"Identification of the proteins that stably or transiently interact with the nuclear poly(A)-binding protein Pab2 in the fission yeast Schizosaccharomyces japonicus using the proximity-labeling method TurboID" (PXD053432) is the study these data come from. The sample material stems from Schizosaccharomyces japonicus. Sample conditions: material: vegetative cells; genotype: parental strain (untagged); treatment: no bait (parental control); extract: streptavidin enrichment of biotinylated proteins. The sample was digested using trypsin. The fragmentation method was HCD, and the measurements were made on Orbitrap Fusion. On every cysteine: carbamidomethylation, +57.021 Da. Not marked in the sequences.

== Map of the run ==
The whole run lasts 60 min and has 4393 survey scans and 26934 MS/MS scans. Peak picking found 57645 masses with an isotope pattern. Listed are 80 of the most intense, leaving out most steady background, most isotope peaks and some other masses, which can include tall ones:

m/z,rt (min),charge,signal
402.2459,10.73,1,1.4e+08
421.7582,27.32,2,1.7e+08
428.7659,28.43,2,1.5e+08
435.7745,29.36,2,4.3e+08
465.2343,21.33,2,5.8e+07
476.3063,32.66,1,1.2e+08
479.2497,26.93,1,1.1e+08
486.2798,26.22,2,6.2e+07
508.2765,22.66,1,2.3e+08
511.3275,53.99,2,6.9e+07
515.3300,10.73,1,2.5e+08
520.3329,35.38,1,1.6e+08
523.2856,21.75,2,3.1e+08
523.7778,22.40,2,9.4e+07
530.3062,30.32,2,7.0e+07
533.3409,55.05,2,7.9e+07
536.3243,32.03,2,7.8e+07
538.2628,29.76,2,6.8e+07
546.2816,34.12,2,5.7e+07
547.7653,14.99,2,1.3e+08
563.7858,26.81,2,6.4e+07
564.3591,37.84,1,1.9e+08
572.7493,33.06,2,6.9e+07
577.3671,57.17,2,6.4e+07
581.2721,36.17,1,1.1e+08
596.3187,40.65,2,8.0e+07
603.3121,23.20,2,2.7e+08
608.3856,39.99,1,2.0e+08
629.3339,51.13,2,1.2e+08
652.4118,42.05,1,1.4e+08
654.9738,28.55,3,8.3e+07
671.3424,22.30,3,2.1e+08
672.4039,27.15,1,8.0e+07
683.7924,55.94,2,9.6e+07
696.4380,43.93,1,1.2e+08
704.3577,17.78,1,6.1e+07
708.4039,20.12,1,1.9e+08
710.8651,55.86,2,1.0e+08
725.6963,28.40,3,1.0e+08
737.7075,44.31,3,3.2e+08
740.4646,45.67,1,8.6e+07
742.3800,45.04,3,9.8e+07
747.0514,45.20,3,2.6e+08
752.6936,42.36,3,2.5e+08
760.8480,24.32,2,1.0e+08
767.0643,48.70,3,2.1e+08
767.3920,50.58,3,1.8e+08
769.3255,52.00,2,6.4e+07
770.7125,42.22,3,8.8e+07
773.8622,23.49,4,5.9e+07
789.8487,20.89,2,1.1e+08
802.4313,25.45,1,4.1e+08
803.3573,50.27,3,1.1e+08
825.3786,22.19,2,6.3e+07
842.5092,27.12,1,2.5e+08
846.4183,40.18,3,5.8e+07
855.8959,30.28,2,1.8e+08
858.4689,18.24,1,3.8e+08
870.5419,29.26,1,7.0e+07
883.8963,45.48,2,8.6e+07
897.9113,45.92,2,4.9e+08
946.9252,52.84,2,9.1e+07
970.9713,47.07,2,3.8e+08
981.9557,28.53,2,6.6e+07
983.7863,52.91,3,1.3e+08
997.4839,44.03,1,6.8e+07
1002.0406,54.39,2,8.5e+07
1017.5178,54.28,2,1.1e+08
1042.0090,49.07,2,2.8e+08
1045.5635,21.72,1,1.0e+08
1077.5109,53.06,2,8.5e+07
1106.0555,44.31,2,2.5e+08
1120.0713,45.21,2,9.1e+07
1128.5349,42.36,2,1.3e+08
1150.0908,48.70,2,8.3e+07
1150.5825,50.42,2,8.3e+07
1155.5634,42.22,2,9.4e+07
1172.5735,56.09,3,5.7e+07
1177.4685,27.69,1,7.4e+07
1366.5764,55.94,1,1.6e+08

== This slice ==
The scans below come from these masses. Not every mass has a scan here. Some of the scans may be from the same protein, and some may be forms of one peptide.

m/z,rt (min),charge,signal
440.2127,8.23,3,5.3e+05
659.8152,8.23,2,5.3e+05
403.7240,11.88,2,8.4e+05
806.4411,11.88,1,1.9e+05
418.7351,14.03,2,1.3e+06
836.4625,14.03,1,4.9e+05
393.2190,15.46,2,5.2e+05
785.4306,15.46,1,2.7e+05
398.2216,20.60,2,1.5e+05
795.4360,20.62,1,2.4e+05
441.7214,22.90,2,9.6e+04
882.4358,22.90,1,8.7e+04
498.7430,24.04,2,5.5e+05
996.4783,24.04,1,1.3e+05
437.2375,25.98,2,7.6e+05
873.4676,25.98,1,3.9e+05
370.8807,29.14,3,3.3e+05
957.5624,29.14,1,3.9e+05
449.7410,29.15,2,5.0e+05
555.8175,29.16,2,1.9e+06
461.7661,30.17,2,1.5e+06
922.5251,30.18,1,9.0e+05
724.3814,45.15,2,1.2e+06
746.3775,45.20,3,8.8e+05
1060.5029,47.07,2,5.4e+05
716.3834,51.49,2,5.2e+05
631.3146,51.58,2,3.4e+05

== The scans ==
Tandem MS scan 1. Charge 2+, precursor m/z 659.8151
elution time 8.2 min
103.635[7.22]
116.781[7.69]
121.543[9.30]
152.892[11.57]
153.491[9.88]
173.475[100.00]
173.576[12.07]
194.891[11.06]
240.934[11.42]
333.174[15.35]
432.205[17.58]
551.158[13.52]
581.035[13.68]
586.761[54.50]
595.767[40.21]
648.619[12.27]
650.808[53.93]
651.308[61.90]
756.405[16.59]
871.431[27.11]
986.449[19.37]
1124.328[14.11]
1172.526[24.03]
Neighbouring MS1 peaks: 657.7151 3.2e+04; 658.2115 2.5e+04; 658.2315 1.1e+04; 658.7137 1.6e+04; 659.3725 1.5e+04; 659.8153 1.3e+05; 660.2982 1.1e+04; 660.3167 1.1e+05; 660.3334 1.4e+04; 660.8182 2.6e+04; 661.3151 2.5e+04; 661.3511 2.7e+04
Ion assignments: y(3) +ADK (333.174), b(6) (756.405), b(7) +D (871.431), b(8) +D (986.449), b(10) +AD (1172.526), b(10)^2 (586.761), p-H2O^2 (650.808), p-NH3^2 (651.308)
Assignment: LRDENKDDADK
Certainty: 90%
From: Acetyl-CoA/biotin carboxylase (cut6, B6K3W9)

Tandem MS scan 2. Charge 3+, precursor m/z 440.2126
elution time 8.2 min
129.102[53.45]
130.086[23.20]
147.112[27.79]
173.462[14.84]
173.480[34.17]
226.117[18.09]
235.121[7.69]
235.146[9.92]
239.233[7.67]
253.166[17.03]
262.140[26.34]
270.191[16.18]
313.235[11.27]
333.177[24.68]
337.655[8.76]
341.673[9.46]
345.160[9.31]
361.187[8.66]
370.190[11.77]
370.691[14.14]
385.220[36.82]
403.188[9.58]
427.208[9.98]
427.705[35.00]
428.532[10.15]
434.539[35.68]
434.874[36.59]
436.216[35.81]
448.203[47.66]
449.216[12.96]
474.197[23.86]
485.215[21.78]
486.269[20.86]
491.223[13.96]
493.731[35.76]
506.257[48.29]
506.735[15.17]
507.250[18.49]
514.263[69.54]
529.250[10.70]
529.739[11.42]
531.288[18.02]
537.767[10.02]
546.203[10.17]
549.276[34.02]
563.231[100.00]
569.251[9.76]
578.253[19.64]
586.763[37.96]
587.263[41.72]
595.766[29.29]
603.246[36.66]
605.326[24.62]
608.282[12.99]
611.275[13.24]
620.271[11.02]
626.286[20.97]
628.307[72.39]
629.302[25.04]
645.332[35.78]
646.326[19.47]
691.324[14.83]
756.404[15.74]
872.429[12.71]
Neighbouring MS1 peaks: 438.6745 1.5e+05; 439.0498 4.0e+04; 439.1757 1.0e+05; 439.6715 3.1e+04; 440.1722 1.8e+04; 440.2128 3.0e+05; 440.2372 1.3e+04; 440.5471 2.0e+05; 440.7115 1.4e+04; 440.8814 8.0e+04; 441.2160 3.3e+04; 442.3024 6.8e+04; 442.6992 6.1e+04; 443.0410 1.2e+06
Same neutral mass as scan 1, in a different charge state and at about the same time. Shared peaks include scan 1's b(6), b(10)^2 and y(3).
Ion assignments: y(1) +K (147.112), y(2) +D (262.140), y(3) +A (333.177), y(4) +D (448.203), y(5) +D (563.231), y(6) +K (691.324), y(7)^2 +N (403.188), b(2) +LR (270.191), b(3) +D (385.220), b(4) +E (514.263), b(5) +N (628.307), b(6) +K (756.404), b(7)^2 +D (436.216), b(8)^2 +D (493.731), b(9)^2 +A (529.250), b(10)^2 +D (586.763), y(1)-H2O (129.102), y(1)-NH3 (130.086), y(5)-NH3 (546.203), y(6)-NH3^2 (337.655), b(2)-NH3 (253.166), b(5)-NH3 (611.275), b(6)-NH3^2 (370.190), b(7)-H2O^2 (427.208), b(7)-NH3^2 (427.705), b(8)-NH3^2 (485.215), b(10)-NH3^2 (578.253), a(4) (486.269), p-NH3^3 (434.539), p-NH3^3 M+1 (434.874), b(10)^2 M+1 (587.263)
Assignment: LRDENKDDADK
Certainty: 99%
From: Acetyl-CoA/biotin carboxylase (cut6, B6K3W9)

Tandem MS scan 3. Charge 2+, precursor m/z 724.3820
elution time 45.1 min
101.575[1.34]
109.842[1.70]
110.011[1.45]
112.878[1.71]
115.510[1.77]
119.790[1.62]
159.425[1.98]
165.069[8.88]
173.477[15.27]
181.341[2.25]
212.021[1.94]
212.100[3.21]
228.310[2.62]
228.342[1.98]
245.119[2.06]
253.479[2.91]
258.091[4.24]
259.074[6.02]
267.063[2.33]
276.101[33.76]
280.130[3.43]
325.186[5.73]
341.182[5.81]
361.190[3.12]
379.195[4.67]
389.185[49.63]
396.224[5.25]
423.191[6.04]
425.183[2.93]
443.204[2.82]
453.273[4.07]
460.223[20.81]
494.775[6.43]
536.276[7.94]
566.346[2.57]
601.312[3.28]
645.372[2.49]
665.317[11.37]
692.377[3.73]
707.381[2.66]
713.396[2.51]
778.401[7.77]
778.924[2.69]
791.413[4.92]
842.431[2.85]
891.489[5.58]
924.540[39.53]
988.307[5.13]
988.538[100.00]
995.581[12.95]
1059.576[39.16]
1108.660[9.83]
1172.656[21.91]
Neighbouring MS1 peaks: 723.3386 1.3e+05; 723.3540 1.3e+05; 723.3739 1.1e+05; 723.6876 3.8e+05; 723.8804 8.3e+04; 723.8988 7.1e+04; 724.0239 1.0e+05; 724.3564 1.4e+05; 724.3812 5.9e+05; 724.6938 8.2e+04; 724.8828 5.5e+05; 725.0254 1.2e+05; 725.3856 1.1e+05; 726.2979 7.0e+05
Ion assignments: y(3) +M(+15.99)EK (423.191), y(4) +I (536.276), y(5) +E (665.317), y(6) +I (778.401), y(7) +L (891.489), y(8) +P (988.538), y(8)^2 (494.775), y(9) +A (1059.576), y(10) +L (1172.656), b(2) +M(+15.99)Q (276.101), b(3) +L (389.185), b(4) +A (460.223), y(8)-CH4SO (924.540), y(9)-CH4SO (995.581), y(10)-CH4SO (1108.660), b(2)-H2O (258.091), b(2)-NH3 (259.074), b(3)-CH4SO (325.186), b(4)-CH4SO (396.224), a(3) (361.190), p-CH4SO^2 (692.377), int PLIE (453.273)
Assignment: M(+15.99)QLAPLIEIM(+15.99)EK
Certainty: 99%
From: Acetyl-CoA/biotin carboxylase (cut6, B6K3W9)

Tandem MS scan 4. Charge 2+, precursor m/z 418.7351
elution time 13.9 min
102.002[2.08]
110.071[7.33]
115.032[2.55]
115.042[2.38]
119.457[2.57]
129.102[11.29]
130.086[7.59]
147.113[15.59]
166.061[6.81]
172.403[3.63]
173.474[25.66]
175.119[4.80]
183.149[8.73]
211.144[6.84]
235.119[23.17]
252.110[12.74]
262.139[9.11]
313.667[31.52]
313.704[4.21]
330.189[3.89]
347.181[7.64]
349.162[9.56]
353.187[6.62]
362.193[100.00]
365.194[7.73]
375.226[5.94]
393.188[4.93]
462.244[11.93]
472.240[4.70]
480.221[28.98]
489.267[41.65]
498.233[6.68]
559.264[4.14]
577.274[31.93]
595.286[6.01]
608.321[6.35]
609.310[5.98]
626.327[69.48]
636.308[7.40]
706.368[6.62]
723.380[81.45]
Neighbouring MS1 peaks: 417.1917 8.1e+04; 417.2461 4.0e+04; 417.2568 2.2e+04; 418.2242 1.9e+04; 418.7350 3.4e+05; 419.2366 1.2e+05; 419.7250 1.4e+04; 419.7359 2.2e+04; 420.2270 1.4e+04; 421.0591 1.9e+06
Ion assignments: y(1) +K (147.113), y(2) +D (262.139), y(3) +L (375.226), y(4) +N (489.267), y(5) +H (626.327), y(5)^2 (313.667), y(6) +P (723.380), y(6)^2 (362.193), b(2) +IP (211.144), b(4) +HN (462.244), y(1)-H2O (129.102), y(1)-NH3 (130.086), y(4)-NH3 (472.240), y(5)-H2O (608.321), y(6)-H2O^2 (353.187), b(3)-H2O (330.189), a(2) (183.149), int PH (235.119), int HN (252.110), int PHN (349.162), int HNL (365.194), int HNLD (480.221), int PHNLD (577.274), imm H (110.071)
Assignment: IPHNLDK
Certainty: 99%
From: Acetyl-CoA/biotin carboxylase (cut6, B6K3W9)

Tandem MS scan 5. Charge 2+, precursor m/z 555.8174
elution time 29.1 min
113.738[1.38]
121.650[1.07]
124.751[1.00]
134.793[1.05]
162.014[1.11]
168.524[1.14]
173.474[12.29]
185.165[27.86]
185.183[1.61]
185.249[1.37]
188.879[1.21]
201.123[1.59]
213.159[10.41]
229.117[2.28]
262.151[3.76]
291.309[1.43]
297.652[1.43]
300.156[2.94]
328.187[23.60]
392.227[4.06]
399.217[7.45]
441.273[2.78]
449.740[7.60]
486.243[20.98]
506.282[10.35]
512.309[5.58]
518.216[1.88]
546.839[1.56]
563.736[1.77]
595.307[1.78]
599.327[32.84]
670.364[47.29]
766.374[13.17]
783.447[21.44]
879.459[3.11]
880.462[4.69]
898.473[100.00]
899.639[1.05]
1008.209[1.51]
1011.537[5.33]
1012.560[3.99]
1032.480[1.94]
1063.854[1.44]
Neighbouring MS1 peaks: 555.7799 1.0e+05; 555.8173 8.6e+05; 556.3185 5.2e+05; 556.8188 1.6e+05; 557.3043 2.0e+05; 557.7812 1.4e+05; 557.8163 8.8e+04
Ion assignments: y(2) +SR (262.151), y(4) +SH (486.243), y(5) +L (599.327), y(6) +A (670.364), y(7) +L (783.447), y(7)^2 (392.227), y(8) +D (898.473), y(8)^2 (449.740), y(9)^2 +I (506.282), b(2) +VI (213.159), b(3) +D (328.187), b(4) +L (441.273), b(5) +A (512.309), y(8)-H2O (880.462), a(2) (185.165), int LS (201.123), int ID (229.117), int DLA (300.156)
Assignment: VIDLALSHSR
Certainty: 99%
From: Acetyl-CoA/biotin carboxylase (cut6, B6K3W9)

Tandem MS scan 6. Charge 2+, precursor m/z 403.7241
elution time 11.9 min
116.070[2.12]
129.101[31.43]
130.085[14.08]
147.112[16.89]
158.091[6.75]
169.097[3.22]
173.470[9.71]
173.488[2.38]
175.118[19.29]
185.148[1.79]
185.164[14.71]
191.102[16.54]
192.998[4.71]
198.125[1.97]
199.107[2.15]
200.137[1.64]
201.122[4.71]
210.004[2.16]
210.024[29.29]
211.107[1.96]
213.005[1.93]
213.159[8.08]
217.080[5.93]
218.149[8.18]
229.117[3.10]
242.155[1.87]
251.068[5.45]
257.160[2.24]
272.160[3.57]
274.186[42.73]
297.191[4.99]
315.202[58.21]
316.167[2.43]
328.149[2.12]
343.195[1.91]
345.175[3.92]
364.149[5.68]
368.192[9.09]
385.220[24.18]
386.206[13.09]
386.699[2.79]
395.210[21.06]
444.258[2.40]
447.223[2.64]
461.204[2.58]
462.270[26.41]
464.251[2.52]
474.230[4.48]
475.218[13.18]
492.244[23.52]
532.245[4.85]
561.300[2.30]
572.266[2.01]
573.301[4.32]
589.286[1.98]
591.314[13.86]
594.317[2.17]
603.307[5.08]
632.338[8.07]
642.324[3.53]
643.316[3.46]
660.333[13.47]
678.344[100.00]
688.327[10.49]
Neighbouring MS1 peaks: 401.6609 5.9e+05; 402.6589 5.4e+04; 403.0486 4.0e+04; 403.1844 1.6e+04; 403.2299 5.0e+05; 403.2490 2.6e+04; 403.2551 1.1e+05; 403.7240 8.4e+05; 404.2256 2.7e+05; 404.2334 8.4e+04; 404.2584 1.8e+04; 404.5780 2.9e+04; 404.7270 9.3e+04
Ion assignments: y(1) +K (147.112), y(2) +A (218.149), y(3) +P (315.202), y(4) +F (462.270), y(5) +E (591.314), y(6) +S (678.344), b(3) +KSE (345.175), b(4) +F (492.244), b(6) +PA (660.333), y(1)-H2O (129.101), y(1)-NH3 (130.085), y(2)-H2O (200.137), y(2)-NH3 (201.122), y(3)-H2O (297.191), y(4)-H2O (444.258), y(5)-H2O (573.301), b(2)-H2O (198.125), b(2)-NH3 (199.107), b(3)-NH3 (328.149), b(4)-H2O (474.230), b(4)-NH3 (475.218), b(5)-NH3 (572.266), b(6)-H2O (642.324), a(4) (464.251), a(6) (632.338), p-NH3^2 (395.210), int PA (169.097), int SE (217.080), int FPA (316.167), int SEF (364.149), int SEFP (461.204)
Assignment: KSEFPAK
Certainty: 99%
From: Acetyl-CoA/biotin carboxylase (cut6, B6K3W9)

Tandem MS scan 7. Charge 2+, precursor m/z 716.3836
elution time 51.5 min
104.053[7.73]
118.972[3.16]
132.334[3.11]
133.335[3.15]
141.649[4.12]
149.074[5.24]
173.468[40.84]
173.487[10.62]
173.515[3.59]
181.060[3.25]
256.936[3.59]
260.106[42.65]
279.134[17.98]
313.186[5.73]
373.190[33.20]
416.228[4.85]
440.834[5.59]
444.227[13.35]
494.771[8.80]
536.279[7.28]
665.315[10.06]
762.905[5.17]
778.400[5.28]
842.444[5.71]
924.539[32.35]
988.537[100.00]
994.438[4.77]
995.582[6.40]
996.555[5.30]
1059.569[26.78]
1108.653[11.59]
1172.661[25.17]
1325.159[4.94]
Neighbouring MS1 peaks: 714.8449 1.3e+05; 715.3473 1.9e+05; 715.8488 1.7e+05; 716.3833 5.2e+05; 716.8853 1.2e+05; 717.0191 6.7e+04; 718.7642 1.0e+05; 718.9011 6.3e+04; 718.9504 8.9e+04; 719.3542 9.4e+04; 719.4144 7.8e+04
Relative to scan 3, this peptide measures about 16.00 Da lighter. Shared peaks include scan 3's y(4), y(5), y(6), y(8), y(8)^2, y(9) and y(10). Shifted by that mass: scan 3's b(2) to 260.106, b(3) to 373.190, b(4) to 444.227.
Ion assignments: y(4) (536.279), y(5) +E (665.315), y(6) +I (778.400), y(8) +PL (988.537), y(8)^2 (494.771), y(9) +A (1059.569), y(10) +L (1172.661), b(2) +MQ (260.106), b(3) +L (373.190), b(4) +A (444.227), y(8)-CH4SO (924.539), y(9)-CH4SO (995.582), y(10)-CH4SO (1108.653), int QLA (313.186), imm M (104.053)
Assignment: MQLAPLIEIM(+15.99)EK
Certainty: 99%
From: Acetyl-CoA/biotin carboxylase (cut6, B6K3W9)

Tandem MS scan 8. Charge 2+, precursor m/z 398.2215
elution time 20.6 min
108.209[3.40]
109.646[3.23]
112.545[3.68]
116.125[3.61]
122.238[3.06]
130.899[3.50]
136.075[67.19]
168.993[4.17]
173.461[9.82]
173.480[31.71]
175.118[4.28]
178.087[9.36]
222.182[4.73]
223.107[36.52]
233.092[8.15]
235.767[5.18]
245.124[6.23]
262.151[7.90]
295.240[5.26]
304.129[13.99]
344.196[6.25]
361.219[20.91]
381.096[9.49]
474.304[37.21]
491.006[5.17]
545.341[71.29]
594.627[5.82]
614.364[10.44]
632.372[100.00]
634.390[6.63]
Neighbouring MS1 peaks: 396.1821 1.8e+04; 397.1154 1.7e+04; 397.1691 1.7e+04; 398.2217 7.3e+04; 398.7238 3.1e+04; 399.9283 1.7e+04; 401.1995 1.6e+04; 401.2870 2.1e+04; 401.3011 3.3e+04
Ion assignments: y(1) +R (175.118), y(2) +S (262.151), y(3) +V (361.219), y(4) +L (474.304), y(5) +A (545.341), y(6) +S (632.372), y(2)-NH3 (245.124), y(3)-NH3 (344.196), y(6)-H2O (614.364), b(2)-H2O (233.092), b(3)-H2O (304.129), a(2) (223.107), imm Y (136.075)
Assignment: YSALVSR
Certainty: 99%
From: Acetyl-CoA/biotin carboxylase (cut6, B6K3W9)

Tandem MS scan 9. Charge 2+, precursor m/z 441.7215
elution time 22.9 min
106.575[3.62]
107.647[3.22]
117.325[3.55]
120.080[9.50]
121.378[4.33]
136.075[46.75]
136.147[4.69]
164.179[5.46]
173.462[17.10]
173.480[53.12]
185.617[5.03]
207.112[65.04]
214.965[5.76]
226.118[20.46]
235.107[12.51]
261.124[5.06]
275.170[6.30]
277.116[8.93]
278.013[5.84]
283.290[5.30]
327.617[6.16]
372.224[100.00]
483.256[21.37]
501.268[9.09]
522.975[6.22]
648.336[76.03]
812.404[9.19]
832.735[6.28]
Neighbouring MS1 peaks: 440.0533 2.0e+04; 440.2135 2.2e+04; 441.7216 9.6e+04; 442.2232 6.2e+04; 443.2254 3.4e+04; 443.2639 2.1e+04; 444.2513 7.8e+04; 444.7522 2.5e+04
Ion assignments: y(2) +QK (275.170), y(3) +P (372.224), y(4) +E (501.268), y(5) +F (648.336), b(2) +AY (235.107), y(4)-H2O (483.256), a(2) (207.112), int PQ (226.118), int FE (277.116), imm F (120.080), imm Y (136.075)
Assignment: AYFEPQK
Certainty: 95%
From: Acetyl-CoA/biotin carboxylase (cut6, B6K3W9)

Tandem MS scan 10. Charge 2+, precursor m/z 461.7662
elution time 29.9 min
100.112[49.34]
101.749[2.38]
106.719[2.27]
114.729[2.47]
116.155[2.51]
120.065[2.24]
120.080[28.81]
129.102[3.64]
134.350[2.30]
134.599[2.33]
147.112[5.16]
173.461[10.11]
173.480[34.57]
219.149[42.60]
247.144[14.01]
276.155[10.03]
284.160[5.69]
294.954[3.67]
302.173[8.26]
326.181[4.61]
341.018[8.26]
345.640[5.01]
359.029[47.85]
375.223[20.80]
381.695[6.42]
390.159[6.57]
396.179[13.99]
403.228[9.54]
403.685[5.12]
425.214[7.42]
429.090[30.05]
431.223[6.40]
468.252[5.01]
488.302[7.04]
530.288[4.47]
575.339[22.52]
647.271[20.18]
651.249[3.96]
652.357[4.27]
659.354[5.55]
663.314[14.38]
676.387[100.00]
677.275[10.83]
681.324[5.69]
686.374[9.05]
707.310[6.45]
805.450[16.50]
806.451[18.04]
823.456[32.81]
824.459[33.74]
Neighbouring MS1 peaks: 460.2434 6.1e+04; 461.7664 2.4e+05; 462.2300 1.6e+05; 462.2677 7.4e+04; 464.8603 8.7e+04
Ion assignments: y(1) +K (147.112), y(2) +E (276.155), y(3) +V (375.223), y(5) +SI (575.339), y(6) +T (676.387), y(7) +F (823.456), b(2) +VF (247.144), y(1)-H2O (129.102), y(6)-NH3 (659.354), y(7)-H2O (805.450), y(7)-H2O^2 (403.228), a(2) (219.149), int TSI-H2O (284.160), int TSI (302.173), imm F (120.080), y(7) M+1 (824.459)
Assignment: VFTSIVEK
Certainty: 99%
From: Acetyl-CoA/biotin carboxylase (cut6, B6K3W9)

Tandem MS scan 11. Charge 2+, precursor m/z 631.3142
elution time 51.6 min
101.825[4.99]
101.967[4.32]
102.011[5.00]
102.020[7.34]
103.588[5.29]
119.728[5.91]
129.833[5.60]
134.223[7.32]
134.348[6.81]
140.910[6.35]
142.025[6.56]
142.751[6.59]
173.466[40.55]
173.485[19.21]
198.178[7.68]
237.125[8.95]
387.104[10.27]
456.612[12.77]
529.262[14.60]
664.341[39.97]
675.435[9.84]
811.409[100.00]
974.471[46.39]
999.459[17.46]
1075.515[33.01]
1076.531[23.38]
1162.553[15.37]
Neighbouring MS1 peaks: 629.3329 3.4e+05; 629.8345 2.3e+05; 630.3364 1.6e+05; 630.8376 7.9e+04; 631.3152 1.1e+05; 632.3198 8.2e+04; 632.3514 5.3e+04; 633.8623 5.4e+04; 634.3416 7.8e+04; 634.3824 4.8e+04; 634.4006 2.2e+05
Ion assignments: y(5) (664.341), y(6) +F (811.409), y(7) +Y (974.471), y(8) +T (1075.515), y(9) +S (1162.553), y(8)-H2O^2 (529.262)
Assignment: VSTYFNDIFR
Certainty: 99%
From: Acetyl-CoA/biotin carboxylase (cut6, B6K3W9)

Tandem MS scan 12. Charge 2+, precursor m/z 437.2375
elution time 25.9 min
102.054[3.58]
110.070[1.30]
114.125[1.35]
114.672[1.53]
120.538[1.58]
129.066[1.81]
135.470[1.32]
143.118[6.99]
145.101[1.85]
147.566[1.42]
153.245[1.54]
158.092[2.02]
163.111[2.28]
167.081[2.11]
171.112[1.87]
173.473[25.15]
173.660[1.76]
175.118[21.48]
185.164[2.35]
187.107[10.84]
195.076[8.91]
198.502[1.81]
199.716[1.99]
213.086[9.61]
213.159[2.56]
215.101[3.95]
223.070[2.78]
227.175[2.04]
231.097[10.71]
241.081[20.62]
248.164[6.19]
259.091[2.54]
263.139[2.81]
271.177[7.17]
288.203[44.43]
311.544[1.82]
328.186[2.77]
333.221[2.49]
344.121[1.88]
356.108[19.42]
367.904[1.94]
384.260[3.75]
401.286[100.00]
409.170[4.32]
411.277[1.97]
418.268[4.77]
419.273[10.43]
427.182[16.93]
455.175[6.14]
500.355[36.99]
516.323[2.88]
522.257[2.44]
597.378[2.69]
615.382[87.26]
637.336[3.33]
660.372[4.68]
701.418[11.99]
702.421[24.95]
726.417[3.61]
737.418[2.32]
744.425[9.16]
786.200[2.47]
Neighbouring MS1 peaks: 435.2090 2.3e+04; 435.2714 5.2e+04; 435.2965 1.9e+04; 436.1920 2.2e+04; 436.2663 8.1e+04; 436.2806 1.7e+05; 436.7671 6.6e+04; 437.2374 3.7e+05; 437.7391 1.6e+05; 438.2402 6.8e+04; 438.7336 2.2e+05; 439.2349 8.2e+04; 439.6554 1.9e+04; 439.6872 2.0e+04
Ion assignments: y(1) +R (175.118), y(2) +L (288.203), y(3) +I (401.286), y(4) +V (500.355), y(5) +D (615.382), y(6) +E (744.425), b(2) +EE (259.091), y(1)-NH3 (158.092), y(2)-NH3 (271.177), y(3)-NH3 (384.260), y(6)-H2O (726.417), b(2)-H2O (241.081), b(3)-H2O (356.108), b(4)-H2O (455.175), a(1) (102.054), a(2) (231.097), int VI-CO (185.164), int DV-CO (187.107), int VI (213.159), int DV (215.101), int IL (227.175), int DVI (328.186)
Assignment: EEDVILR
Certainty: 99%
From: Acetyl-CoA/biotin carboxylase (cut6, B6K3W9)

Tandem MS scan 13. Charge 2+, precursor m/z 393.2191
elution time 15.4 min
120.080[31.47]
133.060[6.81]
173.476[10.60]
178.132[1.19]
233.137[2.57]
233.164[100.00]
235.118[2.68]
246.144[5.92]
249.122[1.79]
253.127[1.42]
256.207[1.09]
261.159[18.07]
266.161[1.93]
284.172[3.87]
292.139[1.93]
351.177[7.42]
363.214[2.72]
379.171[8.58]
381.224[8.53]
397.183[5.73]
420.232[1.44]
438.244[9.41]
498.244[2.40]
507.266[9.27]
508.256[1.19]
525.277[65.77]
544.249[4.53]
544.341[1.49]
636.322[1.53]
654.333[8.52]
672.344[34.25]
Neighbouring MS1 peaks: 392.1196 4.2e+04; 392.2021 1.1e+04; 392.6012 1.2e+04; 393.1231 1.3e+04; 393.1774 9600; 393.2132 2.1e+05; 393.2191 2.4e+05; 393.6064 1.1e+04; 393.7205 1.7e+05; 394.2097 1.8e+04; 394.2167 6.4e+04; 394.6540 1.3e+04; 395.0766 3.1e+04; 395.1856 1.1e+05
Ion assignments: y(2) +HK (284.172), y(3) +P (381.224), y(4) +G (438.244), y(5) +S (525.277), y(6) +F (672.344), b(2) +LF (261.159), y(2)-H2O (266.161), y(3)-H2O (363.214), y(4)-H2O (420.232), y(5)-H2O (507.266), y(6)-H2O (654.333), a(2) (233.164), int PH (235.118), int GPH (292.139), int SGPH (379.171), imm F (120.080)
Assignment: LFSGPHK
Certainty: 99%
From: Acetyl-CoA/biotin carboxylase (cut6, B6K3W9)

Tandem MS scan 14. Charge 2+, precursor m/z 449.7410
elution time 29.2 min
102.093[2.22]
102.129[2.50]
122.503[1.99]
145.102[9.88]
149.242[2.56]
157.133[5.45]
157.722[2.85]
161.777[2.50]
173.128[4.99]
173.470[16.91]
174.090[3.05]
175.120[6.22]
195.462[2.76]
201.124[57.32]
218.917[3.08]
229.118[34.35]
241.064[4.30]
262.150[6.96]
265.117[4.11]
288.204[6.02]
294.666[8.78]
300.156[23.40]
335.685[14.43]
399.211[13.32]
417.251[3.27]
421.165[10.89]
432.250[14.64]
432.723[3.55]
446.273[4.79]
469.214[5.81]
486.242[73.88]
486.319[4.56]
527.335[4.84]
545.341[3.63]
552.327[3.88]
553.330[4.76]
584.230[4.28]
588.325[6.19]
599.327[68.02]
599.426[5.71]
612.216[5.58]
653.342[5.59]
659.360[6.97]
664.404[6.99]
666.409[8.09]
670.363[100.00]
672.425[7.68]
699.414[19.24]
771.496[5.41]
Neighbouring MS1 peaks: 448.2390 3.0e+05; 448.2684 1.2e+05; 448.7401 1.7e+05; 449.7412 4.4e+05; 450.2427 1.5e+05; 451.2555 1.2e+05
Against scan 5, this peptide measures about 212.15 Da lighter. The two peak together, so the shorter may have broken off the longer in the ion source. Shared peaks include that scan's y(2), y(4), y(5) and y(6). Moved by the same mass: scan 5's b(4) to 229.118 (b(2) here), b(5) to 300.156 (b(3) here).
Ion assignments: y(1) +R (175.120), y(2) +S (262.150), y(3) +H (399.211), y(4) +S (486.242), y(5) +L (599.327), y(6) +A (670.363), y(6)^2 (335.685), b(2) +DL (229.118), b(3) +A (300.156), y(4)-NH3 (469.214), y(6)-NH3 (653.342), a(2) (201.124)
Assignment: DLALSHSR
Certainty: 99%
From: Acetyl-CoA/biotin carboxylase (cut6, B6K3W9)

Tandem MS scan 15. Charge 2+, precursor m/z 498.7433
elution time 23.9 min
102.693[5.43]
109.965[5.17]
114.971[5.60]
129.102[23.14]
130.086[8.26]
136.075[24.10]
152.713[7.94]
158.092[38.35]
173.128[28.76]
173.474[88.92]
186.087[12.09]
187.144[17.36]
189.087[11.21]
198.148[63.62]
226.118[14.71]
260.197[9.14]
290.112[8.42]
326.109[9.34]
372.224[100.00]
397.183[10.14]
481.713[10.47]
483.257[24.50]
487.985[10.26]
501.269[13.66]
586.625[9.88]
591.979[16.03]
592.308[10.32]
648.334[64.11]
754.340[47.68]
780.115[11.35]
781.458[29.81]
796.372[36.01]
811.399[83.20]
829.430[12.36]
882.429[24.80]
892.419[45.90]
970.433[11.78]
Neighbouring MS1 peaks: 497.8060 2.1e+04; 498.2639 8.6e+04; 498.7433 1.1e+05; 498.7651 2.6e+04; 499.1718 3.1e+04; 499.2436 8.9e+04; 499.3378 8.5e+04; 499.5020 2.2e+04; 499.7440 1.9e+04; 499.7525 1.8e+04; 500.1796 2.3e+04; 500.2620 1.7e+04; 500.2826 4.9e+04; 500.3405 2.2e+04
Relative to scan 9, this peptide measures about 114.04 Da heavier. Recurring here: scan 9's y(3), y(4) and y(5).
Ion assignments: y(3) +PQK (372.224), y(4) +E (501.269), y(5) +F (648.334), y(6) +Y (811.399), y(7) +A (882.429), b(2) +NA (186.087), y(1)-H2O (129.102), y(1)-NH3 (130.086), y(4)-H2O (483.257), a(2) (158.092), int PQ (226.118), imm Y (136.075)
Assignment: NAYFEPQK
Certainty: 99%
From: Acetyl-CoA/biotin carboxylase (cut6, B6K3W9)

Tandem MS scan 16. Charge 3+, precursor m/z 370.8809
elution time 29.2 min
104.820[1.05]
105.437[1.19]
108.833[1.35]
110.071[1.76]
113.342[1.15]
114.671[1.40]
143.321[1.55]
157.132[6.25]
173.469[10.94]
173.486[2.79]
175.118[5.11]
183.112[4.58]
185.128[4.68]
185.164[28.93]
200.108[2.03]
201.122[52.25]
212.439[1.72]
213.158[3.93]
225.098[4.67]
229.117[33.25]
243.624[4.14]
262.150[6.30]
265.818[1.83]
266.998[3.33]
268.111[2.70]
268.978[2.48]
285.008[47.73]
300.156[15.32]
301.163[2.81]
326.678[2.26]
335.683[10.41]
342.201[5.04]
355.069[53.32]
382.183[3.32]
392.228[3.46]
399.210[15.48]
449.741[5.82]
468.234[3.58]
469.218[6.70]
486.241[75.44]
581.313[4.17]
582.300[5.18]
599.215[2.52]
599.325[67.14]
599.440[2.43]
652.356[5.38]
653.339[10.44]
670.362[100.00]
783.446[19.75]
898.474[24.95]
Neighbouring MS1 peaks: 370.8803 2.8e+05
Same neutral mass as scan 5, at another charge and at about the same time. Recurring here: scan 5's y(2), y(4), y(5), y(6), y(7), y(7)^2, y(8) and y(8)^2.
Ion assignments: y(1) +R (175.118), y(2) +S (262.150), y(3) +H (399.210), y(3)^2 (200.108), y(4) +S (486.241), y(4)^2 (243.624), y(5) +L (599.325), y(6) +A (670.362), y(6)^2 (335.683), y(7) +L (783.446), y(7)^2 (392.228), y(8) +D (898.474), y(8)^2 (449.741), b(2) +VI (213.158), y(3)-NH3 (382.183), y(4)-H2O (468.234), y(4)-NH3 (469.218), y(5)-H2O (581.313), y(5)-NH3 (582.300), y(6)-H2O (652.356), y(6)-NH3 (653.339), y(6)-H2O^2 (326.678), a(2) (185.164), int LA-CO (157.132), int LS-H2O (183.112), int LA (185.128), int LS (201.122), int SH (225.098), int ID (229.117), int DLA (300.156), int IDL (342.201), imm H (110.071)
Assignment: VIDLALSHSR
Certainty: 99%
From: Acetyl-CoA/biotin carboxylase (cut6, B6K3W9)

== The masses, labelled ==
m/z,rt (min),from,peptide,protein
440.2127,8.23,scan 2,LRDENKDDADK,cut6
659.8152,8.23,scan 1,LRDENKDDADK,cut6
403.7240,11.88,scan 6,KSEFPAK,cut6
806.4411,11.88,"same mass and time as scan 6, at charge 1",KSEFPAK,cut6
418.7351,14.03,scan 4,IPHNLDK,cut6
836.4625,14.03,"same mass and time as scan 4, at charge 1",IPHNLDK,cut6
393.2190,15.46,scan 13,LFSGPHK,cut6
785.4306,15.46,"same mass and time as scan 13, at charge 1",LFSGPHK,cut6
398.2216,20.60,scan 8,YSALVSR,cut6
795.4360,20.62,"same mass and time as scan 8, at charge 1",YSALVSR,cut6
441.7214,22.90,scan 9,AYFEPQK,cut6
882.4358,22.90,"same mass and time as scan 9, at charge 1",AYFEPQK,cut6
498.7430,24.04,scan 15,NAYFEPQK,cut6
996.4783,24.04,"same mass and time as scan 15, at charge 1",NAYFEPQK,cut6
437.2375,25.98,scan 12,EEDVILR,cut6
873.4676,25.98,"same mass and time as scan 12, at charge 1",EEDVILR,cut6
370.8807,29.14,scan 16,VIDLALSHSR,cut6
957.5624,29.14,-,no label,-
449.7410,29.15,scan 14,DLALSHSR,cut6
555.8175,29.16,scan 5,VIDLALSHSR,cut6
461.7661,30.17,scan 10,VFTSIVEK,cut6
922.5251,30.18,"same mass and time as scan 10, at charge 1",VFTSIVEK,cut6
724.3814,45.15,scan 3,M(+15.99)QLAPLIEIM(+15.99)EK,cut6
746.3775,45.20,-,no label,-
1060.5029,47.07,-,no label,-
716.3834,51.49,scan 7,MQLAPLIEIM(+15.99)EK,cut6
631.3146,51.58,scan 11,VSTYFNDIFR,cut6

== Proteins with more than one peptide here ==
- Scans 1, 2, 3, 4, 5, 6, 7, 8, 9, 10, 11, 12, 13, 14, 15 and 16: 13 peptides of Acetyl-CoA/biotin carboxylase (cut6, B6K3W9). These scans cover residues 875-896, 901-907, 914-921, 930-941, 967-973, 975-1002 and 1025-1034 of its 2289 residues.